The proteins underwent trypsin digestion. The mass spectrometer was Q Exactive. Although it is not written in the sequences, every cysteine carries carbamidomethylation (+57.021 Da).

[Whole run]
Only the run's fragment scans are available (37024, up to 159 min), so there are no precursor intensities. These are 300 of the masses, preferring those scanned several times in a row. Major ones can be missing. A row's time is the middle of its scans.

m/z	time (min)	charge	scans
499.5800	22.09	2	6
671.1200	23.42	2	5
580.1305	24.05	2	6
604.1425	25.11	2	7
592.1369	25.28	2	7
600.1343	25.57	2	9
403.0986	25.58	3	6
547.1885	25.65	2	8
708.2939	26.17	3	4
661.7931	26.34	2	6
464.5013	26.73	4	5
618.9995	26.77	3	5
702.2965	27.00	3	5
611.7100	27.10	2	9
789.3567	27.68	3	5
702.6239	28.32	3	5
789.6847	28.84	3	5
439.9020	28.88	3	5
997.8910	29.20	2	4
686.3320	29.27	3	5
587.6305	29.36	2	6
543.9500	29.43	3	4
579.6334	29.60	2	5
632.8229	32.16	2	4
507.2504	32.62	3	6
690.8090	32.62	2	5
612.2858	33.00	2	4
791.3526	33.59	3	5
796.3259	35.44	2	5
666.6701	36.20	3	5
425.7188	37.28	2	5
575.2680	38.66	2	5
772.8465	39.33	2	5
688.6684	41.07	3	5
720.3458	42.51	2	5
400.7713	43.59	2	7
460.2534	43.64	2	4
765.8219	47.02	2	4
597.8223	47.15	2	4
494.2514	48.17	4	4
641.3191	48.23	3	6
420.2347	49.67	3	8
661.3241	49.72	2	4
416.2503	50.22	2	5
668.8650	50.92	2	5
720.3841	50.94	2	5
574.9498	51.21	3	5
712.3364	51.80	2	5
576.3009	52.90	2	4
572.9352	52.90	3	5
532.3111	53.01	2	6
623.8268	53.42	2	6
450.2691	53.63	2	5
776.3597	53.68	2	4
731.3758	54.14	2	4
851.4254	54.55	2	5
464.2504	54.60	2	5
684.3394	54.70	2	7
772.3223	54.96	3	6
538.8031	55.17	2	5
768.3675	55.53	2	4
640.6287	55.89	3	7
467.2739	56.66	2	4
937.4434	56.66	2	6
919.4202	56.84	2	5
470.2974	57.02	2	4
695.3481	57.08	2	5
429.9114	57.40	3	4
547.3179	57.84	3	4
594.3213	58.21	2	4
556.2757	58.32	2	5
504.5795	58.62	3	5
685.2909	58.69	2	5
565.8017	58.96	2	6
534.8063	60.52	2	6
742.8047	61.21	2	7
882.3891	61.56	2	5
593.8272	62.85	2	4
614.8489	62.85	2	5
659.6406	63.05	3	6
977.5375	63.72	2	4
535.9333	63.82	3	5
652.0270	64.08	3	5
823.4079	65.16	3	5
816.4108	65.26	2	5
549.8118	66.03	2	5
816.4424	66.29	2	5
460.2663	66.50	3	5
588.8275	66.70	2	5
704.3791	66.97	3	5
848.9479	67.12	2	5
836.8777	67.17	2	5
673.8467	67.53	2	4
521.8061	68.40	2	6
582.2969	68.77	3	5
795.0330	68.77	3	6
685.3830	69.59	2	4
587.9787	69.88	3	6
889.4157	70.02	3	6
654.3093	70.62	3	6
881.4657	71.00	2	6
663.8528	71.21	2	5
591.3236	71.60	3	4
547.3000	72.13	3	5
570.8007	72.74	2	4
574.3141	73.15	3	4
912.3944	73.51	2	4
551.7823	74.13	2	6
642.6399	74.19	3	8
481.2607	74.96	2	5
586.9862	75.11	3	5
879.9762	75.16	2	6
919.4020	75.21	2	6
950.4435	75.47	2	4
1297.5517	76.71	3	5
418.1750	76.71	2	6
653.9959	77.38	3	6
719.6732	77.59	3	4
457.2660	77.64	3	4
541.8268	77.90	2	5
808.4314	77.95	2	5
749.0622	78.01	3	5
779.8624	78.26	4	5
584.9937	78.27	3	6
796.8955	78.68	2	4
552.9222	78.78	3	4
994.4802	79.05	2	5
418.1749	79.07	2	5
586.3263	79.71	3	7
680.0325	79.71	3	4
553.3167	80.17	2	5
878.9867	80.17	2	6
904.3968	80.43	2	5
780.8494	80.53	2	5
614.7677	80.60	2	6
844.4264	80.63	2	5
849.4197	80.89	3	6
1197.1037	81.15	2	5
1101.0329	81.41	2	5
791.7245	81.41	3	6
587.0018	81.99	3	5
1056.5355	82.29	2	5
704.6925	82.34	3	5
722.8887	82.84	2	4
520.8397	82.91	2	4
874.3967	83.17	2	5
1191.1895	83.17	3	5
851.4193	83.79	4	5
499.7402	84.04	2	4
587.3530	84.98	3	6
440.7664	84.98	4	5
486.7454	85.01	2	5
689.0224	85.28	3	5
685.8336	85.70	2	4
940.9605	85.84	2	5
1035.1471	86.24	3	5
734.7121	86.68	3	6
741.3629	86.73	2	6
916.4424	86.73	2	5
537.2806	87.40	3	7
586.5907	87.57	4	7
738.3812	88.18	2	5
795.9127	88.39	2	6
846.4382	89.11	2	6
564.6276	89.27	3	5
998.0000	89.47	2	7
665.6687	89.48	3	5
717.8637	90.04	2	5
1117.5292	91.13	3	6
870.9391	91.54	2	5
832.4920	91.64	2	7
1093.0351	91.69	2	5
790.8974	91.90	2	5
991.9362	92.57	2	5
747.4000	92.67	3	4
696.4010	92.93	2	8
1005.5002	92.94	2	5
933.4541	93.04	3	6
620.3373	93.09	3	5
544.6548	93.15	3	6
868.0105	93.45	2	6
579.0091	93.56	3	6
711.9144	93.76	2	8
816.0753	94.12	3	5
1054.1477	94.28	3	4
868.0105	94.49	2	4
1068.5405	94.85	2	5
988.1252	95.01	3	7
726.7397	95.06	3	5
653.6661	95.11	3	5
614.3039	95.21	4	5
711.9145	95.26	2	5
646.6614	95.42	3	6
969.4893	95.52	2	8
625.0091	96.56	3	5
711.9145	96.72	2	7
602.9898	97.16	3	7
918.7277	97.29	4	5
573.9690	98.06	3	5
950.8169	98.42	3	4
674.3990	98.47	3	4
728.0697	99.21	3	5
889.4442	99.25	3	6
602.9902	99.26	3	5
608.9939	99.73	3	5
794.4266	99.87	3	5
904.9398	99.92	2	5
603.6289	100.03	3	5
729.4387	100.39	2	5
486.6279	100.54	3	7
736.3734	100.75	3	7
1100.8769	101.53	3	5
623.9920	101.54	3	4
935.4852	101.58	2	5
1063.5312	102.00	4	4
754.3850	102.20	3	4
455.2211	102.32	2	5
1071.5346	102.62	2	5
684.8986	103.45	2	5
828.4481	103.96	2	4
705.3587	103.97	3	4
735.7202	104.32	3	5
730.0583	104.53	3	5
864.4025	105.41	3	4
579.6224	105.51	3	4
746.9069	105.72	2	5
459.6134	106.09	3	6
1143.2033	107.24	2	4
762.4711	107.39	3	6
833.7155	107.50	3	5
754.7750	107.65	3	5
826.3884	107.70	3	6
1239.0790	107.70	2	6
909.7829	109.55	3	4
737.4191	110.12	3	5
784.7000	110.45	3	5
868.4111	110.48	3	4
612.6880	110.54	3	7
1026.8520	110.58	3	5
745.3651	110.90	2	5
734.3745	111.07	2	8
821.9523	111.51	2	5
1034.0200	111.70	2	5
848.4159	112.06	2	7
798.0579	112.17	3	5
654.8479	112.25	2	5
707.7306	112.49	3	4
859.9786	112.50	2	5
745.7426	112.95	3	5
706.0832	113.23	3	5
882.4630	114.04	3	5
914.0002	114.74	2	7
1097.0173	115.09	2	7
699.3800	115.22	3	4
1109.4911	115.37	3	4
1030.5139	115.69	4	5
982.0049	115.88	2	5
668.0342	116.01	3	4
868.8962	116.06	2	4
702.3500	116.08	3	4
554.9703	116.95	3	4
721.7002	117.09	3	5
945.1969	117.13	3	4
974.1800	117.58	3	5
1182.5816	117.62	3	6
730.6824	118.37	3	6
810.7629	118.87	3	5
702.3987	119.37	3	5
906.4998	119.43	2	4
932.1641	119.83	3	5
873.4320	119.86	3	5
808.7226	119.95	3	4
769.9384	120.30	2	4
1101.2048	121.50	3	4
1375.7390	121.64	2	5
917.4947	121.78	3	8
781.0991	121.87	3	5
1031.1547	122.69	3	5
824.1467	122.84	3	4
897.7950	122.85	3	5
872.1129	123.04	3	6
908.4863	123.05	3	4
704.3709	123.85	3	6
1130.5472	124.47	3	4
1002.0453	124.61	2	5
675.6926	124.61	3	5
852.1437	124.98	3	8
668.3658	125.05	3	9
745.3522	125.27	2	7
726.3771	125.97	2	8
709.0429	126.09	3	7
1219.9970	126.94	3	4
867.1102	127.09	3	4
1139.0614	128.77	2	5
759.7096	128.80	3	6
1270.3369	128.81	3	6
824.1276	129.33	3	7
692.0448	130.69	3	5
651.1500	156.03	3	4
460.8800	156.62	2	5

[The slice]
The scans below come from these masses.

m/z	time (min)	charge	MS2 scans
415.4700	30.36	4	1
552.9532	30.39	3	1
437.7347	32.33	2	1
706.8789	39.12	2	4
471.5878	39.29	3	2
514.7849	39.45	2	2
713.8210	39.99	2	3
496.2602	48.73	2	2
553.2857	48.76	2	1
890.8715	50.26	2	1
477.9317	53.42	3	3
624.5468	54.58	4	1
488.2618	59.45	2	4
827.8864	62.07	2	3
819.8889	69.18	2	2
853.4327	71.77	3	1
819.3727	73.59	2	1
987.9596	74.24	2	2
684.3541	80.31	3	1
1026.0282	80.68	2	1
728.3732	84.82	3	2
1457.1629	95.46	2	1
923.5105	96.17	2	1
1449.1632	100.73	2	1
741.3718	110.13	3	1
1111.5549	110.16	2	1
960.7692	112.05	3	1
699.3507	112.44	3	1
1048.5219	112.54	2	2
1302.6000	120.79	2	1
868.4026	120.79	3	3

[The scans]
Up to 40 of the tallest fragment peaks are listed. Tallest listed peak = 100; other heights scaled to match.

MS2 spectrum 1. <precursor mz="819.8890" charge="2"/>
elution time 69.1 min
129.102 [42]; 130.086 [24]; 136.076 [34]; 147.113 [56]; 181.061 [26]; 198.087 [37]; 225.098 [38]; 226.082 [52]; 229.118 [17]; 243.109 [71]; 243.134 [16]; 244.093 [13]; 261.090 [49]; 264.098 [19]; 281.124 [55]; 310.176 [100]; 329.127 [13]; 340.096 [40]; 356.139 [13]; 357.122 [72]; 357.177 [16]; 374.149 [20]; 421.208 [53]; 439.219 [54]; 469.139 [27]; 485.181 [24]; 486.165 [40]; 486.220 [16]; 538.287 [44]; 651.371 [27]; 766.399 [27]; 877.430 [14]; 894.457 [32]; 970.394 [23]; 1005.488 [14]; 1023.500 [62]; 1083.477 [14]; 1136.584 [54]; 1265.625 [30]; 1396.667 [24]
Peaks accounted for: [(129.102, "y1-H2O"), (130.086, "y1-NH3"), (136.076, "Y immonium"), (147.113, "y1"), (225.098, "b2-H2O"), (226.082, "b2-NH3"), (229.118, "int DI"), (243.109, "b2"), (243.134, "int EL"), (244.093, "int QD"), (261.090, "int ME"), (310.176, "y2"), (356.139, "b3-H2O"), (357.122, "b3-NH3"), (357.177, "int QDI"), (374.149, "b3"), (421.208, "y3-H2O"), (439.219, "y3"), (485.181, "b4-H2O"), (486.165, "b4-NH3"), (486.220, "int LEQD"), (538.287, "y4"), (651.371, "y5"), (766.399, "y6"), (877.430, "y7-NH3"), (894.457, "y7"), (970.394, "b8-H2O"), (1005.488, "y8-H2O"), (1023.500, "y8"), (1083.477, "b9-H2O"), (1136.584, "y9"), (1265.625, "y10"), (1396.667, "y11")]
Candidate sequences:
* QNMELEQDIVEYK (0.99)

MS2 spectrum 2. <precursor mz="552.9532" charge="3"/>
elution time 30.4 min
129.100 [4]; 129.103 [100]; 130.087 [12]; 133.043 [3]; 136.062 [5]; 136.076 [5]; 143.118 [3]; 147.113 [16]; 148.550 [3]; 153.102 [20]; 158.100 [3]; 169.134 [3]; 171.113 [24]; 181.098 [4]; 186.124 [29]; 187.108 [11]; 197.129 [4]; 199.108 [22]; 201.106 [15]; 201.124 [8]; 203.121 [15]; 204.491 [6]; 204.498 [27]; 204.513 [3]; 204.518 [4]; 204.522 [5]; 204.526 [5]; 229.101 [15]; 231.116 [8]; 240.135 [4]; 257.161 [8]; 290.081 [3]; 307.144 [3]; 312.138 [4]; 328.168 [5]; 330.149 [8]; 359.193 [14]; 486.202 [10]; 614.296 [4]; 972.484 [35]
Peaks accounted for: [(129.103, "y1-H2O"), (130.087, "y1-NH3"), (133.043, "C(cam) immonium"), (147.113, "y1"), (171.113, "a2"), (181.098, "b2-H2O"), (199.108, "b2"), (257.161, "int AGK"), (312.138, "b3-H2O"), (328.168, "int PMV"), (330.149, "b3"), (359.193, "y3"), (486.202, "int PVCE"), (614.296, "int PVCEK"), (972.484, "y8")]
Candidate sequences:
* TPMVAGKPVCEKPDK (0.90)

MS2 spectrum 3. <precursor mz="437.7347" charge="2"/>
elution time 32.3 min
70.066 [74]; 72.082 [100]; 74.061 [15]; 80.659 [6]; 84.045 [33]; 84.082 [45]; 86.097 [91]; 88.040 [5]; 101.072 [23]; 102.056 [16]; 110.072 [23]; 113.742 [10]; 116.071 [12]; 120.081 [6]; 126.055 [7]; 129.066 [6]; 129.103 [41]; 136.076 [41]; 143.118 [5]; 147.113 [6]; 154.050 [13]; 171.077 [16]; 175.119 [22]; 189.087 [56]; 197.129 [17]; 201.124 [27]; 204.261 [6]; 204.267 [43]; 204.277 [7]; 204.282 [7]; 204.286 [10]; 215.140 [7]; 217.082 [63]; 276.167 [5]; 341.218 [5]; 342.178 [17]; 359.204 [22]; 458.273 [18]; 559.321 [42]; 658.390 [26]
Peaks accounted for: [(70.066, "P immonium"), (72.082, "V immonium"), (74.061, "T immonium"), (84.045, "E-H2O immonium"), (102.056, "E immonium"), (175.119, "y1"), (189.087, "a2"), (197.129, "int VP"), (201.124, "int VT"), (217.082, "b2"), (342.178, "y3-NH3"), (359.204, "y3"), (458.273, "y4"), (559.321, "y5"), (658.390, "y6")]
Candidate sequences:
* SEVTVPSR (0.90)

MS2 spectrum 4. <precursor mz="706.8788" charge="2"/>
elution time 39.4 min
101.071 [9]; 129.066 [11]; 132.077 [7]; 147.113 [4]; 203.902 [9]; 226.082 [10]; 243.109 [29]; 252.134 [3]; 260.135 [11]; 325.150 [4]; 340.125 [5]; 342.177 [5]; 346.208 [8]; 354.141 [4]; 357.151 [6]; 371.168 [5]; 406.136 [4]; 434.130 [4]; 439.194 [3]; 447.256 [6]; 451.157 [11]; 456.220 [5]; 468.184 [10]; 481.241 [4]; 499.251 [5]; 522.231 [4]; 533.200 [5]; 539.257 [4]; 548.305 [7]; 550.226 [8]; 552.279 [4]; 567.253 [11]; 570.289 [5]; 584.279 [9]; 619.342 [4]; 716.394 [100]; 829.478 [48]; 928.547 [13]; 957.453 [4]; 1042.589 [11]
Peaks accounted for: [(101.071, "a2"), (129.066, "b2"), (147.113, "y1"), (226.082, "b3-NH3"), (243.109, "b3"), (342.177, "int QNV"), (346.208, "y4"), (354.141, "b4-NH3"), (357.151, "int NQN"), (371.168, "b4"), (447.256, "y5"), (456.220, "int NQNV"), (468.184, "b5-NH3"), (499.251, "int PATTGA"), (548.305, "y6"), (567.253, "b6-NH3"), (584.279, "b6"), (619.342, "y7"), (716.394, "y8"), (829.478, "y9"), (928.547, "y10"), (1042.589, "y11")]
Candidate sequences:
* GANQNVIPATTGAAK (0.99)

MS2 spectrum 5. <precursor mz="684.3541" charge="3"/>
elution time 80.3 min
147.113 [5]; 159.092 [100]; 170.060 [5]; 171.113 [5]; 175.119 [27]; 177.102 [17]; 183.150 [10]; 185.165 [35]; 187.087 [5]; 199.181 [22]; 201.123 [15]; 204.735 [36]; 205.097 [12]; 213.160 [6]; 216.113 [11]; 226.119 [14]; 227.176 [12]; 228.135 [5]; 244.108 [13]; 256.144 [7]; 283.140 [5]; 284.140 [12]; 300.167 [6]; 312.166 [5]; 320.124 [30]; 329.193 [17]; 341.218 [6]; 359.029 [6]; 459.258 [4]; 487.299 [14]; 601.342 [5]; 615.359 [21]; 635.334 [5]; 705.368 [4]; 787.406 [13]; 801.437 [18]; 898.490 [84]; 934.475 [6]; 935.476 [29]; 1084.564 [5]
Peaks accounted for: [(159.092, "W immonium"), (175.119, "y1"), (185.165, "a2"), (213.160, "b2"), (226.119, "int PQ"), (256.144, "int WP-CO"), (283.140, "int PQG"), (284.140, "int WP"), (487.299, "y4"), (615.359, "y5"), (801.437, "y6"), (898.490, "y7"), (1084.564, "y8")]
Candidate sequences:
* IVGGSEAPQGAWPWQAQIR (0.90)

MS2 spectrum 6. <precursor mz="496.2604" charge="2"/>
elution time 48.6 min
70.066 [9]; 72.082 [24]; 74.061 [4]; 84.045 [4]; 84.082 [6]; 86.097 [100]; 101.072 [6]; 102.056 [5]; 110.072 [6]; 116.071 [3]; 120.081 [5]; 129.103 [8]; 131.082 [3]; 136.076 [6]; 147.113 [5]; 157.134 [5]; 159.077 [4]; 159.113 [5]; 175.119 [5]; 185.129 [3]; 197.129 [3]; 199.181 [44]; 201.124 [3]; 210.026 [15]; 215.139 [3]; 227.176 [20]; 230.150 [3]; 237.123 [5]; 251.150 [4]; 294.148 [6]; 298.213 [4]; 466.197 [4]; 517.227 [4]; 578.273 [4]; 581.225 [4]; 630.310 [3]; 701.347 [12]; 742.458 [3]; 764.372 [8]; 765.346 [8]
Peaks accounted for: [(84.082, "K-NH3 immonium"), (86.097, "L/I immonium"), (129.103, "y1-H2O"), (147.113, "y1"), (157.134, "int LA-CO"), (185.129, "int LA"), (199.181, "a2"), (227.176, "b2"), (230.150, "y2-CH4SO"), (294.148, "y2"), (298.213, "b3"), (466.197, "y4"), (517.227, "y5-CH4SO"), (581.225, "y5"), (630.310, "y6-CH4SO"), (701.347, "y7-CH4SO"), (765.346, "y7")]
Candidate sequences:
* LLALDGDM[+15.9949]K (0.99)

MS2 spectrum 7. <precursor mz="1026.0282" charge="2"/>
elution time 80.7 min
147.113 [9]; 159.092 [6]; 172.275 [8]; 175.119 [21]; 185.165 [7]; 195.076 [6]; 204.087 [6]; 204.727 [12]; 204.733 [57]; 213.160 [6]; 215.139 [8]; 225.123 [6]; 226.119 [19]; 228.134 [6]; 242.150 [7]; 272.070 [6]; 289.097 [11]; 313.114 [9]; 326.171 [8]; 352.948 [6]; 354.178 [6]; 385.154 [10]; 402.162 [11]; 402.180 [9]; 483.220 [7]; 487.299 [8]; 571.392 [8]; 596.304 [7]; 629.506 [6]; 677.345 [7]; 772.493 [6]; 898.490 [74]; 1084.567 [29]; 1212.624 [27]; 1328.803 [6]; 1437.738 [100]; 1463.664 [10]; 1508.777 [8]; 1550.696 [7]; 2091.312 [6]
The same neutral mass as scan 5, in a different charge state and at about the same time. The peaks in common include that scan's b2, y1, y4, y7 and y8.
Peaks accounted for: [(159.092, "W immonium"), (175.119, "y1"), (185.165, "a2"), (213.160, "b2"), (226.119, "int PQ"), (242.150, "int QI"), (354.178, "int APQG"), (487.299, "y4"), (596.304, "b7-H2O"), (898.490, "y7"), (1084.567, "y8"), (1212.624, "y10"), (1437.738, "y12"), (1508.777, "y13")]
Candidate sequences:
* IVGGSEAPQGAWPWQAQIR (0.90)

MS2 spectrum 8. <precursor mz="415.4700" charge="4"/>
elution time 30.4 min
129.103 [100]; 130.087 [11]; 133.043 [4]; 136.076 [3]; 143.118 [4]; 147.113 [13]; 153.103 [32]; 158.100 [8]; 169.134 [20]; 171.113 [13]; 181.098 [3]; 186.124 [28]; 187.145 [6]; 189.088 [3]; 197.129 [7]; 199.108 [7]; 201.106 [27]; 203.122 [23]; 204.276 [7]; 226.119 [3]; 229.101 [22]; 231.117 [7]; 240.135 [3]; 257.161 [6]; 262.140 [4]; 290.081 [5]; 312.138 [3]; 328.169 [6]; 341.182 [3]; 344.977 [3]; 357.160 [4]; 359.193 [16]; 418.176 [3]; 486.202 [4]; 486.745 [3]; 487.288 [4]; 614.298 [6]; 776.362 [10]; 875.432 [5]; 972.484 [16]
Peaks accounted for: [(129.103, "y1-H2O"), (130.087, "y1-NH3"), (133.043, "C(cam) immonium"), (147.113, "y1"), (171.113, "a2"), (181.098, "b2-H2O"), (199.108, "b2"), (257.161, "int AGK"), (262.140, "y2"), (312.138, "b3-H2O"), (328.169, "int PMV"), (341.182, "y3-H2O"), (357.160, "int PVC"), (359.193, "y3"), (418.176, "int CEK"), (486.202, "int PVCE"), (486.745, "y8++"), (487.288, "y4"), (614.298, "int PVCEK"), (776.362, "y6"), (875.432, "y7"), (972.484, "y8")]
Candidate sequences:
* TPMVAGKPVCEKPDK as its M+2 isotope (0.99)

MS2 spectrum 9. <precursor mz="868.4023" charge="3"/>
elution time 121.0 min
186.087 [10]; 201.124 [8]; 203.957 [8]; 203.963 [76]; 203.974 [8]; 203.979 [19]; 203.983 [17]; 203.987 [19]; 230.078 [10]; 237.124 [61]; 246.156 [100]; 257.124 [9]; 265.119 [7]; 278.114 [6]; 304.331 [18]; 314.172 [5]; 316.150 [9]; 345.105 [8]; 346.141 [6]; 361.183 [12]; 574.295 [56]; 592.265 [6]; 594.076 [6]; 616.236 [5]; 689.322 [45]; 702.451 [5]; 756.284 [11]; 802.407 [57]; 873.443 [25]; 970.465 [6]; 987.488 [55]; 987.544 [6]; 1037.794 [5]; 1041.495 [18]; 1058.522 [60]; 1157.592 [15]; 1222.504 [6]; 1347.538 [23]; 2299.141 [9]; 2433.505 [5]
Peaks accounted for: [(186.087, "int AN"), (201.124, "int SL"), (230.078, "int ND"), (237.124, "a2"), (246.156, "y2"), (257.124, "int ANA"), (265.119, "b2"), (278.114, "int YN"), (314.172, "int DVV"), (316.150, "int SLD"), (345.105, "int NDD"), (361.183, "y3"), (574.295, "y5"), (689.322, "y6"), (756.284, "b6"), (802.407, "y7"), (873.443, "y8"), (970.465, "y9-NH3"), (987.488, "y9"), (1041.495, "y10-NH3"), (1058.522, "y10"), (1157.592, "y11"), (1347.538, "b11")]
Candidate sequences:
* TYNDDFFESLDVVANALDNVDAR (0.99)

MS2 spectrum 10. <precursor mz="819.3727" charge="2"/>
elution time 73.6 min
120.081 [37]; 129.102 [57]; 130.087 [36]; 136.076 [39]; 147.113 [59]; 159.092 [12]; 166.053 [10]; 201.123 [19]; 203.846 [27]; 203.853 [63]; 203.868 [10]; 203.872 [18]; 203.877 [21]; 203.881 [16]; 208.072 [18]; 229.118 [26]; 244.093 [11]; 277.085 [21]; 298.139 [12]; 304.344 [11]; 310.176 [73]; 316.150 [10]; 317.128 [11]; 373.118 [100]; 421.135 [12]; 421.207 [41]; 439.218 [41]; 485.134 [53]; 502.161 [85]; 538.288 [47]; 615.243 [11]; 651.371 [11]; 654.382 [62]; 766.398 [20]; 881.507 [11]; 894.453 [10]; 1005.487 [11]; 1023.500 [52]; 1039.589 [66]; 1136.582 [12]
Against scan 1, the neutral mass is about 1.03 Da lighter. Recurring here: that scan's y2, y3, y4, y5, y6, y7, y8 and y9. Moved by the same mass: that scan's b3 to 373.118.
Peaks accounted for: [(129.102, "y1-H2O"), (130.087, "y1-NH3"), (136.076, "Y immonium"), (147.113, "y1"), (201.123, "int DI-CO"), (208.072, "b2-H2O"), (229.118, "int DI"), (244.093, "int QD"), (277.085, "int M[+15.9949]E"), (310.176, "y2"), (373.118, "b3"), (421.207, "y3-H2O"), (439.218, "y3"), (485.134, "b4-NH3"), (502.161, "b4"), (538.288, "y4"), (615.243, "b5"), (651.371, "y5"), (766.398, "y6"), (894.453, "y7"), (1005.487, "y8-H2O"), (1023.500, "y8"), (1136.582, "y9")]
Candidate sequences:
* [-17.0265]-QNM[+15.9949]ELEQDIVEYK (0.99)

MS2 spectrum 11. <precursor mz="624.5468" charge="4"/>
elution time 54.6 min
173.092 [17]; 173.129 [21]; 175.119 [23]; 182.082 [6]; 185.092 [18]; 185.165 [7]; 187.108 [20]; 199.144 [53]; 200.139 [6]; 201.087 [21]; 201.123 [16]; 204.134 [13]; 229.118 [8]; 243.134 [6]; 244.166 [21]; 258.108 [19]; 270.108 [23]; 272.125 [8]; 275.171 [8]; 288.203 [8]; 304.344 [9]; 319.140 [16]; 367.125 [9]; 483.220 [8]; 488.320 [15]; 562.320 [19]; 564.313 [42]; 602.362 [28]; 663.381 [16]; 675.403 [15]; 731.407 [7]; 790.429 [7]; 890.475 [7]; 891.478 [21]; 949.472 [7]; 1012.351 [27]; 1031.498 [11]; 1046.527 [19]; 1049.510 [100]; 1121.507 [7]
Peaks accounted for: [(187.108, "b2"), (564.313, "y5"), (663.381, "y6"), (949.472, "y9"), (1046.527, "y10"), (1121.507, "b10")]
Candidate sequences:
* SVEMHHESLAEAQPGDNVGFNVK (0.90)

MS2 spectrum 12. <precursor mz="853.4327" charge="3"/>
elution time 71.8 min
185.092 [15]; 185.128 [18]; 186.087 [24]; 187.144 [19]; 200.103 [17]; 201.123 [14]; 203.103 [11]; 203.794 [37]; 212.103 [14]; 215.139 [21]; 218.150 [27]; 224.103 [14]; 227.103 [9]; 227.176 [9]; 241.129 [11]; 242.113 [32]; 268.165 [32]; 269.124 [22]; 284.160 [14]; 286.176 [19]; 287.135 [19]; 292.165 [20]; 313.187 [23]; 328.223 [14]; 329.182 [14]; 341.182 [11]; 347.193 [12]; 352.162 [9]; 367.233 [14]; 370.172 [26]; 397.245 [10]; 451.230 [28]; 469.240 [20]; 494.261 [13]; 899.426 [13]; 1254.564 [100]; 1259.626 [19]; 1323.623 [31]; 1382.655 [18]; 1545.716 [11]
Peaks accounted for: [(185.092, "int TT-H2O"), (185.128, "int IA"), (186.087, "b3"), (187.144, "int TI-CO"), (200.103, "int AQ"), (201.123, "y2-NH3"), (203.103, "int TT"), (215.139, "int TI"), (218.150, "y2"), (227.103, "int PE"), (227.176, "int II"), (269.124, "b4-H2O"), (287.135, "b4"), (292.165, "int YK"), (313.187, "int IAQ"), (328.223, "int TII"), (329.182, "y3-H2O"), (347.193, "y3"), (370.172, "b5-H2O"), (469.240, "b6-H2O"), (494.261, "y4"), (899.426, "y7"), (1254.564, "y10"), (1382.655, "y11"), (1545.716, "y12")]
Candidate sequences:
* GAGTTVTIIAQYKPEEYNQFEAK (0.90)

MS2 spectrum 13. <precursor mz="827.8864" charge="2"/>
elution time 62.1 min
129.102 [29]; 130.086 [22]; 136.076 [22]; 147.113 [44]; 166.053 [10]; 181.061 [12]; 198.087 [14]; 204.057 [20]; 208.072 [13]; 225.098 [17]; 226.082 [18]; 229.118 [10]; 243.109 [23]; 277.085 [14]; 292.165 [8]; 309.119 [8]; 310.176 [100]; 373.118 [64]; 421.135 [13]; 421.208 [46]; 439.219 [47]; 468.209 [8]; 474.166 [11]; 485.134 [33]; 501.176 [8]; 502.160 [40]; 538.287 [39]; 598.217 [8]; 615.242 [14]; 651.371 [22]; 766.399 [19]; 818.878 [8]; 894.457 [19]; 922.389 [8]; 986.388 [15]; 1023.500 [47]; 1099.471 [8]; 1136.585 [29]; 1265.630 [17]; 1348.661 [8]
Relative to scan 1, the neutral mass is about 15.99 Da heavier. The peaks in common include that scan's y3, y4, y5, y6, y7, y8, y9 and y10.
Peaks accounted for: [(129.102, "y1-H2O"), (130.086, "y1-NH3"), (136.076, "Y immonium"), (147.113, "y1"), (225.098, "b2-H2O"), (226.082, "b2-NH3"), (229.118, "int DI"), (243.109, "b2"), (277.085, "int M[+15.9949]E"), (292.165, "y2-H2O"), (310.176, "y2"), (373.118, "b3-NH3"), (421.208, "y3-H2O"), (439.219, "y3"), (501.176, "b4-H2O"), (502.160, "b4-NH3"), (538.287, "y4"), (615.242, "b5-NH3"), (651.371, "y5"), (766.399, "y6"), (818.878, "precursor-H2O++"), (894.457, "y7"), (986.388, "b8-H2O"), (1023.500, "y8"), (1099.471, "b9-H2O"), (1136.585, "y9"), (1265.630, "y10"), (1348.661, "y11-CH4SO")]
Candidate sequences:
* QNM[+15.9949]ELEQDIVEYK (0.99)

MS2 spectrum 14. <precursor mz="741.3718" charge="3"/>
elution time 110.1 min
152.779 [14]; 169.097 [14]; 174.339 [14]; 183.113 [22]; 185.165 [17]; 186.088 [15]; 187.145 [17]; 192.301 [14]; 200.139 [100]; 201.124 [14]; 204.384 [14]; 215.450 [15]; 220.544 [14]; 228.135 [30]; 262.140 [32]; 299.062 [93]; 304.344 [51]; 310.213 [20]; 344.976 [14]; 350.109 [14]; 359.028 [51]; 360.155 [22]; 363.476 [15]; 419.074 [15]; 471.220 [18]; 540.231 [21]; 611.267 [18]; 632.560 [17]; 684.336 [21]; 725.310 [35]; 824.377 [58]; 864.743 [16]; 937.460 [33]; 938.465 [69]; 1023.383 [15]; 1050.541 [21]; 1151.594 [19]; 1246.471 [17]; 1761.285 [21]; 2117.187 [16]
Peaks accounted for: [(200.139, "a2"), (228.135, "b2"), (262.140, "y2"), (360.155, "int PFD"), (471.220, "b4"), (540.231, "y4"), (611.267, "y5"), (725.310, "y6"), (824.377, "y7"), (937.460, "y8"), (1050.541, "y9"), (1151.594, "y10")]
Candidate sequences:
* NLNEPFDGALTIIVNAYDDK (0.99)

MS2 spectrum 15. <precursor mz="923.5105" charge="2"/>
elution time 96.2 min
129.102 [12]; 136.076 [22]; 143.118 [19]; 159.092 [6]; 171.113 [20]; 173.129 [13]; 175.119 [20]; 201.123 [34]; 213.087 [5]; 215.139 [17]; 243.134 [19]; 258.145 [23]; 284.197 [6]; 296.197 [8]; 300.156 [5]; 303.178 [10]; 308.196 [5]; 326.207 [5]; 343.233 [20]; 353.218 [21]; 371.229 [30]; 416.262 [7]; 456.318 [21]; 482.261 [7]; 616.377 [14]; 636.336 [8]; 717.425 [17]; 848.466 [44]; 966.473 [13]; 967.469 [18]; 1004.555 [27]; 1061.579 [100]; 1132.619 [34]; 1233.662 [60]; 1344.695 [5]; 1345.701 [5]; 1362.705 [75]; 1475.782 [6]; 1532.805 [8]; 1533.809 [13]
Peaks accounted for: [(143.118, "int LG-CO"), (171.113, "int LG"), (173.129, "a2"), (175.119, "y1"), (201.123, "b2"), (215.139, "int IE-CO"), (243.134, "int IE"), (258.145, "int SLG"), (284.197, "int LGI"), (296.197, "b3-H2O"), (300.156, "int GIE"), (303.178, "y2"), (343.233, "a4"), (353.218, "b4-H2O"), (371.229, "b4"), (416.262, "y3"), (616.377, "y5"), (717.425, "y6"), (848.466, "y7"), (1004.555, "y9"), (1061.579, "y10"), (1132.619, "y11"), (1233.662, "y12"), (1344.695, "y13-H2O"), (1345.701, "y13-H2O 13C"), (1362.705, "y13"), (1475.782, "y14"), (1532.805, "y15"), (1533.809, "y15 13C")]
Candidate sequences:
* LSLGIETAGGVMTSLIQR (0.99)

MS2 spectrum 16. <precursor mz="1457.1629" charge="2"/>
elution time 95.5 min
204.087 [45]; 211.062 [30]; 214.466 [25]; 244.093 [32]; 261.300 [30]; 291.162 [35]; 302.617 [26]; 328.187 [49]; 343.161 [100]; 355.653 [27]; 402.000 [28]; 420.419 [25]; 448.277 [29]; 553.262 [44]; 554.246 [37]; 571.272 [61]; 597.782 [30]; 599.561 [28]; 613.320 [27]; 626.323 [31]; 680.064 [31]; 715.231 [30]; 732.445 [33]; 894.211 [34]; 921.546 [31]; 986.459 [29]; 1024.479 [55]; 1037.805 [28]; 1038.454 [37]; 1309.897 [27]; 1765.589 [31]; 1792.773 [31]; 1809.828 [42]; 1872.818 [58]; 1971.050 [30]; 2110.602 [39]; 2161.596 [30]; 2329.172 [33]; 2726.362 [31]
Peaks accounted for: [(244.093, "b2"), (328.187, "int DVL"), (343.161, "b3"), (448.277, "y4"), (553.262, "b5-H2O"), (554.246, "b5-NH3"), (571.272, "b5"), (1024.479, "y10"), (1872.818, "y17")]
Candidate sequences:
* QDVLDVAWNPFDDNM[+15.9949]IASSSEDTTVK (0.60)
* something unlisted (0.40)

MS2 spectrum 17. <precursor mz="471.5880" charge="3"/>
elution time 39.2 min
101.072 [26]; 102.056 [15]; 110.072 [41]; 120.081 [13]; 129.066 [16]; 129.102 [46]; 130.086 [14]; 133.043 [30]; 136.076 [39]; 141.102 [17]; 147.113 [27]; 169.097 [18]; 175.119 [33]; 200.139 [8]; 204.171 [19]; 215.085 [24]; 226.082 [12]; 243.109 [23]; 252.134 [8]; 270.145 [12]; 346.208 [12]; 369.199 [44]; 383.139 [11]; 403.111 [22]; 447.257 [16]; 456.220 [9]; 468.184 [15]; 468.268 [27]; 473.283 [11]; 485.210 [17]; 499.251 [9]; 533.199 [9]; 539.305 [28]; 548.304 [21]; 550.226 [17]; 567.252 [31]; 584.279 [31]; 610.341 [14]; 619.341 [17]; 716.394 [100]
Same neutral mass as scan 4, in a different charge state and at about the same time. Recurring here: scan 4's b3, b6, y1, y4, y5, y6, y7 and y8.
Peaks accounted for: [(101.072, "a2"), (129.066, "b2"), (129.102, "y1-H2O"), (130.086, "y1-NH3"), (141.102, "int PA-CO"), (147.113, "y1"), (169.097, "int PA"), (200.139, "y2-H2O"), (226.082, "b3-NH3"), (243.109, "b3"), (252.134, "int PAT-H2O"), (270.145, "int PAT"), (346.208, "y4"), (447.257, "y5"), (456.220, "int NQNV"), (468.184, "b5-NH3"), (485.210, "b5"), (499.251, "int PATTGA"), (548.304, "y6"), (567.252, "b6-NH3"), (584.279, "b6"), (619.341, "y7"), (716.394, "y8")]
Candidate sequences:
* GANQNVIPATTGAAK (0.99)

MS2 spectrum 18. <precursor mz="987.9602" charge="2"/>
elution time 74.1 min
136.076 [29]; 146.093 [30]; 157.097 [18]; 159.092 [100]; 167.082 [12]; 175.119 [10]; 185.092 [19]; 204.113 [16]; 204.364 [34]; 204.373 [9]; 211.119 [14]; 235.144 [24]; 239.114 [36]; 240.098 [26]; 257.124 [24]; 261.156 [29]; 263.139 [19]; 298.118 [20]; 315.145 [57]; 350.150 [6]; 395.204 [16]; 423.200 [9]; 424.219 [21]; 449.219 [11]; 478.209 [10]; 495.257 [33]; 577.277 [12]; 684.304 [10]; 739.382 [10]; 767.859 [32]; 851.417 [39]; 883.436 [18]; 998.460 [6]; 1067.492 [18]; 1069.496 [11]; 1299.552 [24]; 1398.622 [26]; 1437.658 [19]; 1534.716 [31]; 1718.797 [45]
Peaks accounted for: [(136.076, "Y immonium"), (157.097, "int VG"), (159.092, "W immonium"), (167.082, "int PS-H2O"), (175.119, "y1"), (185.092, "int PS"), (239.114, "b2-H2O"), (240.098, "b2-NH3"), (257.124, "b2"), (395.204, "y3"), (423.200, "b4-H2O"), (684.304, "int PPCLTD"), (767.859, "y13++"), (851.417, "y7"), (1067.492, "y9"), (1437.658, "y12"), (1534.716, "y13"), (1718.797, "y15")]
Candidate sequences:
* QQPSPPCLTDWGNVGYR (0.90)

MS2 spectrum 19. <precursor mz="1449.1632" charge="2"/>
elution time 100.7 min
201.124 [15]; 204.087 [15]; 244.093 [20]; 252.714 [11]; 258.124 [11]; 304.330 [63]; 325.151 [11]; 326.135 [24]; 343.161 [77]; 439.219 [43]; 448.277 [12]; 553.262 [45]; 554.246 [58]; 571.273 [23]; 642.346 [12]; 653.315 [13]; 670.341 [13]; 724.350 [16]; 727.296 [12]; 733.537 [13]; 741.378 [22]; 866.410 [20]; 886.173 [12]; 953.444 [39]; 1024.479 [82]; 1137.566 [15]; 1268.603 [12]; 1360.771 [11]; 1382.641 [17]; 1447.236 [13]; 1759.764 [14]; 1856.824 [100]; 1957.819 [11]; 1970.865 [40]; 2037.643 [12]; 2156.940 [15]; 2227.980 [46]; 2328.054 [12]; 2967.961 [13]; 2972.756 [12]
Peaks accounted for: [(201.124, "int TV"), (244.093, "b2"), (258.124, "int AW"), (325.151, "b3-H2O"), (326.135, "b3-NH3"), (343.161, "b3"), (439.219, "b4-NH3"), (448.277, "y4"), (553.262, "b5-H2O"), (554.246, "b5-NH3"), (571.273, "b5"), (642.346, "a6"), (653.315, "b6-NH3"), (670.341, "b6"), (724.350, "b7-NH3"), (741.378, "b7"), (866.410, "y8"), (953.444, "y9"), (1024.479, "y10"), (1137.566, "y11"), (1268.603, "y12"), (1382.641, "y13"), (1759.764, "y16"), (1856.824, "y17"), (1970.865, "y18"), (2156.940, "y19"), (2227.980, "y20")]
Candidate sequences:
* QDVLDVAWNPFDDNMIASSSEDTTVK (0.99)

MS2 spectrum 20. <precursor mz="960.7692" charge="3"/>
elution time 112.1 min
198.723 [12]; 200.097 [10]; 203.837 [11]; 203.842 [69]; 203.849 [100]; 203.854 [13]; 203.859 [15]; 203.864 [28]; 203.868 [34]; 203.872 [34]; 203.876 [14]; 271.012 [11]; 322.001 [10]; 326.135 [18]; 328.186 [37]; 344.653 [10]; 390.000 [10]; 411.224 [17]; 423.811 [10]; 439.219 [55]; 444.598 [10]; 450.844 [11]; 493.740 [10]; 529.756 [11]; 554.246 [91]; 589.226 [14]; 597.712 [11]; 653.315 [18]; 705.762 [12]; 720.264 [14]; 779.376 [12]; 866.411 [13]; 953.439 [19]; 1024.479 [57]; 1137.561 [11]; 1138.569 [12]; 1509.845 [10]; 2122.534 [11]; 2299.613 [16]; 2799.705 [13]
Compared with scan 19, this peptide measures about 17.03 Da lighter. Recurring here: scan 19's y8, y9 and y11. Shifted by that mass: scan 19's b3 to 326.135, b5 to 554.246, b6 to 653.315.
Peaks accounted for: [(326.135, "b3"), (328.186, "int DVL"), (411.224, "a4"), (439.219, "b4"), (554.246, "b5"), (589.226, "int PFDDN"), (653.315, "b6"), (720.264, "int PFDDNM"), (779.376, "y7"), (866.411, "y8"), (953.439, "y9"), (1024.479, "b9"), (1137.561, "y11"), (1138.569, "y11 13C")]
Candidate sequences:
* [-17.0265]-QDVLDVAWNPFDDNMIASSSEDTTVK (0.90)

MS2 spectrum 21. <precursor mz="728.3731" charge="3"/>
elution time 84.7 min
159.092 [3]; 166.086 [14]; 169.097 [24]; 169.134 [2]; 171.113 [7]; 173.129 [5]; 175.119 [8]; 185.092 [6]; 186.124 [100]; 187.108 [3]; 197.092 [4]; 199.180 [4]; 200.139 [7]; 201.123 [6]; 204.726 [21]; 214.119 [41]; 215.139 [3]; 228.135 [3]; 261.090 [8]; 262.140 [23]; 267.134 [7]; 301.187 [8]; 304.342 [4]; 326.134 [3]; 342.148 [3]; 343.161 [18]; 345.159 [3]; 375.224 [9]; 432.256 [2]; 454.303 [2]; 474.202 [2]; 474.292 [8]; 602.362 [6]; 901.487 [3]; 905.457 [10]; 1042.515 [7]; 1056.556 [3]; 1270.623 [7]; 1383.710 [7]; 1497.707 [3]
Peaks accounted for: [(186.124, "a2"), (197.092, "b2-NH3"), (200.139, "int NL-CO"), (214.119, "b2"), (228.135, "int NL"), (261.090, "int EM"), (262.140, "y2"), (326.134, "b3-NH3"), (343.161, "b3"), (345.159, "int MVN"), (375.224, "y3"), (454.303, "int NLLL"), (474.202, "b4"), (474.292, "y4"), (905.457, "y9"), (1042.515, "y10"), (1270.623, "y12"), (1383.710, "y13")]
Candidate sequences:
* NVEMVNLLLDHGASTDVIDK (0.99)

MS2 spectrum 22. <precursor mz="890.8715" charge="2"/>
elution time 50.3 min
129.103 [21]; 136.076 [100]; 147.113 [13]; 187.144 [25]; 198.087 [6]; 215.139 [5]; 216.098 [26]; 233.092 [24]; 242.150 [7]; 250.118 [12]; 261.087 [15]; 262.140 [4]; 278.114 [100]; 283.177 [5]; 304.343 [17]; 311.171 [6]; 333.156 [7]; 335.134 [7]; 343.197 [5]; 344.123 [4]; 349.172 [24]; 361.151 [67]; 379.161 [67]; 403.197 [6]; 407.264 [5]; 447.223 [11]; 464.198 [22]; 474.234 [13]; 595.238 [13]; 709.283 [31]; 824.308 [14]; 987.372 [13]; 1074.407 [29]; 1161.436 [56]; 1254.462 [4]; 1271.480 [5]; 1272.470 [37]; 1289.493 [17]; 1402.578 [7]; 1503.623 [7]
Peaks accounted for: [(129.103, "y1-H2O"), (136.076, "Y immonium"), (147.113, "y1"), (187.144, "int TL-CO"), (198.087, "int NT-H2O"), (215.139, "int TL"), (216.098, "int NT"), (242.150, "int LQ"), (250.118, "a2"), (261.087, "b2-NH3"), (262.140, "y2"), (278.114, "b2"), (343.197, "int TLQ"), (349.172, "y3"), (361.151, "b3-H2O"), (379.161, "b3"), (464.198, "y4"), (474.234, "b4-H2O"), (595.238, "y5"), (709.283, "y6"), (824.308, "y7"), (987.372, "y8"), (1074.407, "y9"), (1161.436, "y10"), (1271.480, "y11-H2O"), (1272.470, "y11-NH3"), (1289.493, "y11"), (1402.578, "y12"), (1503.623, "y13")]
Candidate sequences:
* YNTLQSSYDNMDSDK (0.75)
* something unlisted (0.25)

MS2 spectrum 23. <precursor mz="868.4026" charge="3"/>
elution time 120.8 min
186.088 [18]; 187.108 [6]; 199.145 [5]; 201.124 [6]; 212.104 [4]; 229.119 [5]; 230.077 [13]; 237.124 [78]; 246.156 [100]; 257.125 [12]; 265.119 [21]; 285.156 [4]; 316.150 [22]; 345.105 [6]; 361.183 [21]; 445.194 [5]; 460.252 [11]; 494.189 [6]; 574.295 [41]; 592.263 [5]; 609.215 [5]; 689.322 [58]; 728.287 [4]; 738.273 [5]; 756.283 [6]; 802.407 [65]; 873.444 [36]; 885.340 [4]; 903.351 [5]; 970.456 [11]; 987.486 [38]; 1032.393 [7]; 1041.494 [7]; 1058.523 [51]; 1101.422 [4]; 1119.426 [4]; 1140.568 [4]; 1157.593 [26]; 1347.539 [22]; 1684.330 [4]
Same precursor as scan 9 and at about the same time. Recurring here: scan 9's y3, y5, y6, y7, y8, y9, y10 and y11.
Peaks accounted for: [(186.088, "int AN"), (199.145, "int VV"), (201.124, "int SL"), (229.119, "int LD"), (230.077, "int ND"), (237.124, "a2"), (246.156, "y2"), (257.125, "int ANA"), (265.119, "b2"), (285.156, "int VAN"), (316.150, "int SLD"), (345.105, "int NDD"), (361.183, "y3"), (445.194, "int ESLD"), (460.252, "y4"), (494.189, "b4"), (574.295, "y5"), (609.215, "b5"), (689.322, "y6"), (728.287, "a6"), (738.273, "b6-H2O"), (756.283, "b6"), (802.407, "y7"), (873.444, "y8"), (885.340, "b7-H2O"), (903.351, "b7"), (970.456, "y9-NH3"), (987.486, "y9"), (1032.393, "b8"), (1041.494, "y10-NH3"), (1058.523, "y10"), (1101.422, "b9-H2O"), (1119.426, "b9"), (1140.568, "y11-NH3"), (1157.593, "y11"), (1347.539, "b11")]
Candidate sequences:
* TYNDDFFESLDVVANALDNVDAR (0.99)

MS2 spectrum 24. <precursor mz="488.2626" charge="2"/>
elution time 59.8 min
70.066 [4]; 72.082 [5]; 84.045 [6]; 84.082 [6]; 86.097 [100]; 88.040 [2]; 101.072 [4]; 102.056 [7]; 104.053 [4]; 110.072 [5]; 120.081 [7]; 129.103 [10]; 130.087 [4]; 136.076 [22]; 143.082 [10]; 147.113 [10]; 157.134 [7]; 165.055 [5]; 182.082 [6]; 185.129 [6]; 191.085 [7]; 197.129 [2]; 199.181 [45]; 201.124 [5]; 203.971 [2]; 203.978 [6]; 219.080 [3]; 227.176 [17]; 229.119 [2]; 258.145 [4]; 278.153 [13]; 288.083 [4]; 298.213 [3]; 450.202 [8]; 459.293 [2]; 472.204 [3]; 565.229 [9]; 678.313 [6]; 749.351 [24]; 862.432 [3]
Against scan 6, this peptide measures about 16.00 Da lighter. Recurring here: that scan's b2, b3 and y1. Moved by the same mass: that scan's y2 to 278.153, y4 to 450.202, y5 to 565.229, y7 to 749.351.
Peaks accounted for: [(84.082, "K-NH3 immonium"), (86.097, "L/I immonium"), (88.040, "D immonium"), (104.053, "M immonium"), (129.103, "y1-H2O"), (130.087, "y1-NH3"), (147.113, "y1"), (157.134, "int LA-CO"), (185.129, "int LA"), (199.181, "a2"), (201.124, "int LD-CO"), (227.176, "b2"), (229.119, "int LD"), (278.153, "y2"), (288.083, "int DGD"), (298.213, "b3"), (450.202, "y4"), (565.229, "y5"), (678.313, "y6"), (749.351, "y7"), (862.432, "y8")]
Candidate sequences:
* LLALDGDMK (0.99)

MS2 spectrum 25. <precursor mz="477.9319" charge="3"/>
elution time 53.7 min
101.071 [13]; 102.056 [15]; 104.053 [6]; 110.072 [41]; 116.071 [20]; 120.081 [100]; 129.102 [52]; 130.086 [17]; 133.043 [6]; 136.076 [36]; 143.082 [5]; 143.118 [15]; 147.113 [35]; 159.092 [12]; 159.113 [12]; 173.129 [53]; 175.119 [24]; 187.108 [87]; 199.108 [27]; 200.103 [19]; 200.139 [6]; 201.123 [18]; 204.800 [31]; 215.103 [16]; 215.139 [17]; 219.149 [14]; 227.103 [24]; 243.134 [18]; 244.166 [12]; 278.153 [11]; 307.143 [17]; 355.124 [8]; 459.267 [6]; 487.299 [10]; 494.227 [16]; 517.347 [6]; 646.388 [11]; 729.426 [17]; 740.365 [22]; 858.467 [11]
Peaks accounted for: -
Candidate sequences: no confident match

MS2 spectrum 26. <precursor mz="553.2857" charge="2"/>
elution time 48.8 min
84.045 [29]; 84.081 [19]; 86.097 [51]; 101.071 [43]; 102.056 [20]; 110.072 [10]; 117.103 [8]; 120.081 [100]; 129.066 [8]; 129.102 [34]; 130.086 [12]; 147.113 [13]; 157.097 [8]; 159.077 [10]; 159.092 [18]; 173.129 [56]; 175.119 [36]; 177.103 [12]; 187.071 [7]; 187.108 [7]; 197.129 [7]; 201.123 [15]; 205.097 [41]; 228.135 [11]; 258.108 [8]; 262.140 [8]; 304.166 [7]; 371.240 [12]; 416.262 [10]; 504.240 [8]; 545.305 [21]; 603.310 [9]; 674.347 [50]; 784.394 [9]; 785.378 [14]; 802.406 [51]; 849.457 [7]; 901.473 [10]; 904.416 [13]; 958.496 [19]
Peaks accounted for: [(84.045, "E-H2O immonium"), (86.097, "L/I immonium"), (101.071, "Q immonium"), (102.056, "E immonium"), (120.081, "F immonium"), (129.102, "int GV-CO"), (157.097, "int GV"), (175.119, "y1"), (177.103, "a2"), (205.097, "b2"), (228.135, "int VQ"), (258.108, "int QE"), (304.166, "b3"), (416.262, "y3"), (545.305, "y4"), (674.347, "y5"), (784.394, "y6-H2O"), (785.378, "y6-NH3"), (802.406, "y6"), (901.473, "y7"), (958.496, "y8")]
Candidate sequences:
* FGVQEEQLR (0.99)

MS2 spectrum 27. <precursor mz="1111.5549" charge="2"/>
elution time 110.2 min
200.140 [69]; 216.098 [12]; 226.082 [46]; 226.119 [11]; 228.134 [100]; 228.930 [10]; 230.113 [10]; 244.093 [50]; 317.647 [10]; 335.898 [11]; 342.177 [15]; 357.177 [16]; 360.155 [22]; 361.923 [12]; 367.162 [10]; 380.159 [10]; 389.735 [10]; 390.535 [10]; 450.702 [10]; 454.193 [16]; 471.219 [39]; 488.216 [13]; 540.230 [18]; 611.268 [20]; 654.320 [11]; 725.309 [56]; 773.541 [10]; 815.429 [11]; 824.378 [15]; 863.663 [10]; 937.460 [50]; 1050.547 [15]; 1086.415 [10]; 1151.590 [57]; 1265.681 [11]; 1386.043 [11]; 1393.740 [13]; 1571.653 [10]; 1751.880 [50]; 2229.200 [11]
The same neutral mass as scan 14, in a different charge state and at about the same time. Recurring here: that scan's b4, y4, y5, y6, y7, y8, y9 and y10.
Peaks accounted for: [(200.140, "a2"), (216.098, "int NE-CO"), (226.082, "int NE-H2O"), (228.134, "b2"), (244.093, "int NE"), (342.177, "b3"), (357.177, "int LNE"), (360.155, "int PFD"), (454.193, "b4-NH3"), (471.219, "b4"), (488.216, "int NEPF"), (540.230, "y4"), (611.268, "y5"), (725.309, "y6"), (824.378, "y7"), (937.460, "y8"), (1050.547, "y9"), (1151.590, "y10"), (1751.880, "y16")]
Candidate sequences:
* NLNEPFDGALTIIVNAYDDK (0.99)

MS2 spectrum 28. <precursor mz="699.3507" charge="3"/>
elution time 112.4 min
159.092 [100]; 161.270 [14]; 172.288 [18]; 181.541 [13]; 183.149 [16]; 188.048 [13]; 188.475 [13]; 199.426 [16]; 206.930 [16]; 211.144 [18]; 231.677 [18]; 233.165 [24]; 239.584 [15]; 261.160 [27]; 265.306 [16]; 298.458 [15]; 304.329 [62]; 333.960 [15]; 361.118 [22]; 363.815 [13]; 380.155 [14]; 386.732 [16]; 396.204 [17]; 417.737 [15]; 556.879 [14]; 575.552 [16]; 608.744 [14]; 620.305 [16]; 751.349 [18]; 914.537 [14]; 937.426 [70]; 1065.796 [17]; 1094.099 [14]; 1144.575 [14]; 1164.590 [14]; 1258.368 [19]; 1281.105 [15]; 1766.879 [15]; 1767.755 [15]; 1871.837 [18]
Peaks accounted for: [(159.092, "W immonium"), (233.165, "a2"), (261.160, "b2"), (361.118, "int MND"), (620.305, "y5"), (751.349, "y6"), (937.426, "y7")]
Candidate sequences:
* FLLAVQDQMLWMNDMLK (0.90)

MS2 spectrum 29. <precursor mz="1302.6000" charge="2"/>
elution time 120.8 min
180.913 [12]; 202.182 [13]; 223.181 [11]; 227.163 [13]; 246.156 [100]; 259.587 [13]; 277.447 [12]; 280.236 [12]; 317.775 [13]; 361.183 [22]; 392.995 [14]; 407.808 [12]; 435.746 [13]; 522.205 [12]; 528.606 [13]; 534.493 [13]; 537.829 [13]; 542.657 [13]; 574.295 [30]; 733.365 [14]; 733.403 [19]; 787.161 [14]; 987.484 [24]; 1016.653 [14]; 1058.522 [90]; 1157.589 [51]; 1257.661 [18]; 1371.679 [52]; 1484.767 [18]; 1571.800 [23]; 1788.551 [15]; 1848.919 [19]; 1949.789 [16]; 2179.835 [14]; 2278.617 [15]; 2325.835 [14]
Peaks accounted for: [(246.156, "y2"), (361.183, "y3"), (574.295, "y5"), (987.484, "y9"), (1058.522, "y10"), (1157.589, "y11"), (1371.679, "y13"), (1484.767, "y14"), (1571.800, "y15")]
Candidate sequences:
* TYNDDFFESLDVVANALDNVDAR as its M+1 isotope (0.90)

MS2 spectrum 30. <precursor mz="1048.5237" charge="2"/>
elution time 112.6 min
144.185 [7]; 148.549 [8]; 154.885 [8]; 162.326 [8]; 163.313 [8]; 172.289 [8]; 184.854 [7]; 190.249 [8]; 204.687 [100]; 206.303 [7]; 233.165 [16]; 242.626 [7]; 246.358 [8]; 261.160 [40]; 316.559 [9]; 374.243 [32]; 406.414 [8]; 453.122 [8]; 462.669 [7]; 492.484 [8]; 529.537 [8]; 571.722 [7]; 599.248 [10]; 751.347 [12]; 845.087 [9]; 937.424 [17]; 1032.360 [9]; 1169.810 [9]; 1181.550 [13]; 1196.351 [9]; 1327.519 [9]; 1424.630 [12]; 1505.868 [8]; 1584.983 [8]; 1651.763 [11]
The same neutral mass as scan 28, in a different charge state and at about the same time. The peaks in common include scan 28's b2, y6 and y7.
Peaks accounted for: [(233.165, "a2"), (261.160, "b2"), (374.243, "b3"), (751.347, "y6"), (937.424, "y7"), (1181.550, "y9"), (1424.630, "y11"), (1651.763, "y13")]
Candidate sequences:
* FLLAVQDQMLWMNDMLK (0.90)

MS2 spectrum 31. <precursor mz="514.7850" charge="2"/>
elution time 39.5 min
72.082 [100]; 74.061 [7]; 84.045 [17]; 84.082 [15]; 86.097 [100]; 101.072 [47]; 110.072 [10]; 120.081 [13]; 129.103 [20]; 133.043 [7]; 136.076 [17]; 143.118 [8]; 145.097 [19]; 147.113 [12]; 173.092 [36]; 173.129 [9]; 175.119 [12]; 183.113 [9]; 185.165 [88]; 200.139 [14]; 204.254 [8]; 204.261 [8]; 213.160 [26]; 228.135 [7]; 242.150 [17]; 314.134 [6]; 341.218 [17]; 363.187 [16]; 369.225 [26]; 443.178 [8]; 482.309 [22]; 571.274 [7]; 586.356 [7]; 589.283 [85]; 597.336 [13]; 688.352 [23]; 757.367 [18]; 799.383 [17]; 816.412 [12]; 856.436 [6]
Peaks accounted for: [(72.082, "V immonium"), (84.045, "E-H2O immonium"), (84.082, "K-NH3 immonium"), (86.097, "L/I immonium"), (101.072, "Q immonium"), (129.103, "y1-H2O"), (147.113, "y1"), (185.165, "a2"), (200.139, "int QV-CO"), (213.160, "b2"), (228.135, "int QV"), (242.150, "int LQ"), (314.134, "int PES"), (341.218, "b3"), (363.187, "y3"), (443.178, "int PESE"), (571.274, "y5-H2O"), (589.283, "y5"), (688.352, "y6"), (799.383, "y7-NH3"), (816.412, "y7")]
Candidate sequences:
* VLQVPESEK (0.99)

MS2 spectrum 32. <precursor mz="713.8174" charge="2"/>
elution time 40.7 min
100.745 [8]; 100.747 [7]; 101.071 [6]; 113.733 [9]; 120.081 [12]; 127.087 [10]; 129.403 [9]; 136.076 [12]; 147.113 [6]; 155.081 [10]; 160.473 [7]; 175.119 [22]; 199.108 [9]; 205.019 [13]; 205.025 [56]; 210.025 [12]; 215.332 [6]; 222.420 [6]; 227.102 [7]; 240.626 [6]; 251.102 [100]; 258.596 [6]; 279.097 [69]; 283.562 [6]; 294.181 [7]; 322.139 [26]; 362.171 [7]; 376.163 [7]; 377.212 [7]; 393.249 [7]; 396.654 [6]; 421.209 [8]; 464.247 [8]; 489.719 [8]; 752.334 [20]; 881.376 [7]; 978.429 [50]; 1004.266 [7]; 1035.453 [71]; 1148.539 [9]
Peaks accounted for: [(101.071, "Q immonium"), (127.087, "int GP-CO"), (136.076, "Y immonium"), (155.081, "int GP"), (175.119, "y1"), (199.108, "int PE-CO"), (227.102, "int PE"), (251.102, "a2"), (279.097, "b2"), (377.212, "y3"), (464.247, "y4"), (489.719, "y8++"), (752.334, "y6"), (881.376, "y7"), (978.429, "y8"), (1035.453, "y9"), (1148.539, "y10")]
Candidate sequences:
* DYLGPECQSTTR (0.99)

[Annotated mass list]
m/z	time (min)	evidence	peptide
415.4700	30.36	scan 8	TPMVAGKPVCEKPDK as its M+2 isotope
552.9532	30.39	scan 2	TPMVAGKPVCEKPDK
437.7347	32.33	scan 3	SEVTVPSR
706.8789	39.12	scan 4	GANQNVIPATTGAAK
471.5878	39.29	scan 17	GANQNVIPATTGAAK
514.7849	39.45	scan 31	VLQVPESEK
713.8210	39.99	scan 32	DYLGPECQSTTR
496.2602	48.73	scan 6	LLALDGDM[+15.9949]K
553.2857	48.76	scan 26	FGVQEEQLR
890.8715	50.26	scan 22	YNTLQSSYDNMDSDK (uncertain)
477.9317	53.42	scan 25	unlabelled
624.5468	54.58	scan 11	SVEMHHESLAEAQPGDNVGFNVK
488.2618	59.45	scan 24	LLALDGDMK
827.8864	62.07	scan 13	QNM[+15.9949]ELEQDIVEYK
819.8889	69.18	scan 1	QNMELEQDIVEYK
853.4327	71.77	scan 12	GAGTTVTIIAQYKPEEYNQFEAK
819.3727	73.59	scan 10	[-17.0265]-QNM[+15.9949]ELEQDIVEYK
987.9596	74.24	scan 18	QQPSPPCLTDWGNVGYR
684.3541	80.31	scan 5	IVGGSEAPQGAWPWQAQIR
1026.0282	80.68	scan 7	IVGGSEAPQGAWPWQAQIR
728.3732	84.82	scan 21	NVEMVNLLLDHGASTDVIDK
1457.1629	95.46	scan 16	QDVLDVAWNPFDDNM[+15.9949]IASSSEDTTVK (uncertain)
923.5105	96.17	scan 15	LSLGIETAGGVMTSLIQR
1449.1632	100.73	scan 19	QDVLDVAWNPFDDNMIASSSEDTTVK
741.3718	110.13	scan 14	NLNEPFDGALTIIVNAYDDK
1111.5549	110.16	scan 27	NLNEPFDGALTIIVNAYDDK
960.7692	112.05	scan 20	[-17.0265]-QDVLDVAWNPFDDNMIASSSEDTTVK
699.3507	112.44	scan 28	FLLAVQDQMLWMNDMLK
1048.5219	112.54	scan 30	FLLAVQDQMLWMNDMLK
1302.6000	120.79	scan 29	TYNDDFFESLDVVANALDNVDAR as its M+1 isotope
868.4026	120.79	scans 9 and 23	TYNDDFFESLDVVANALDNVDAR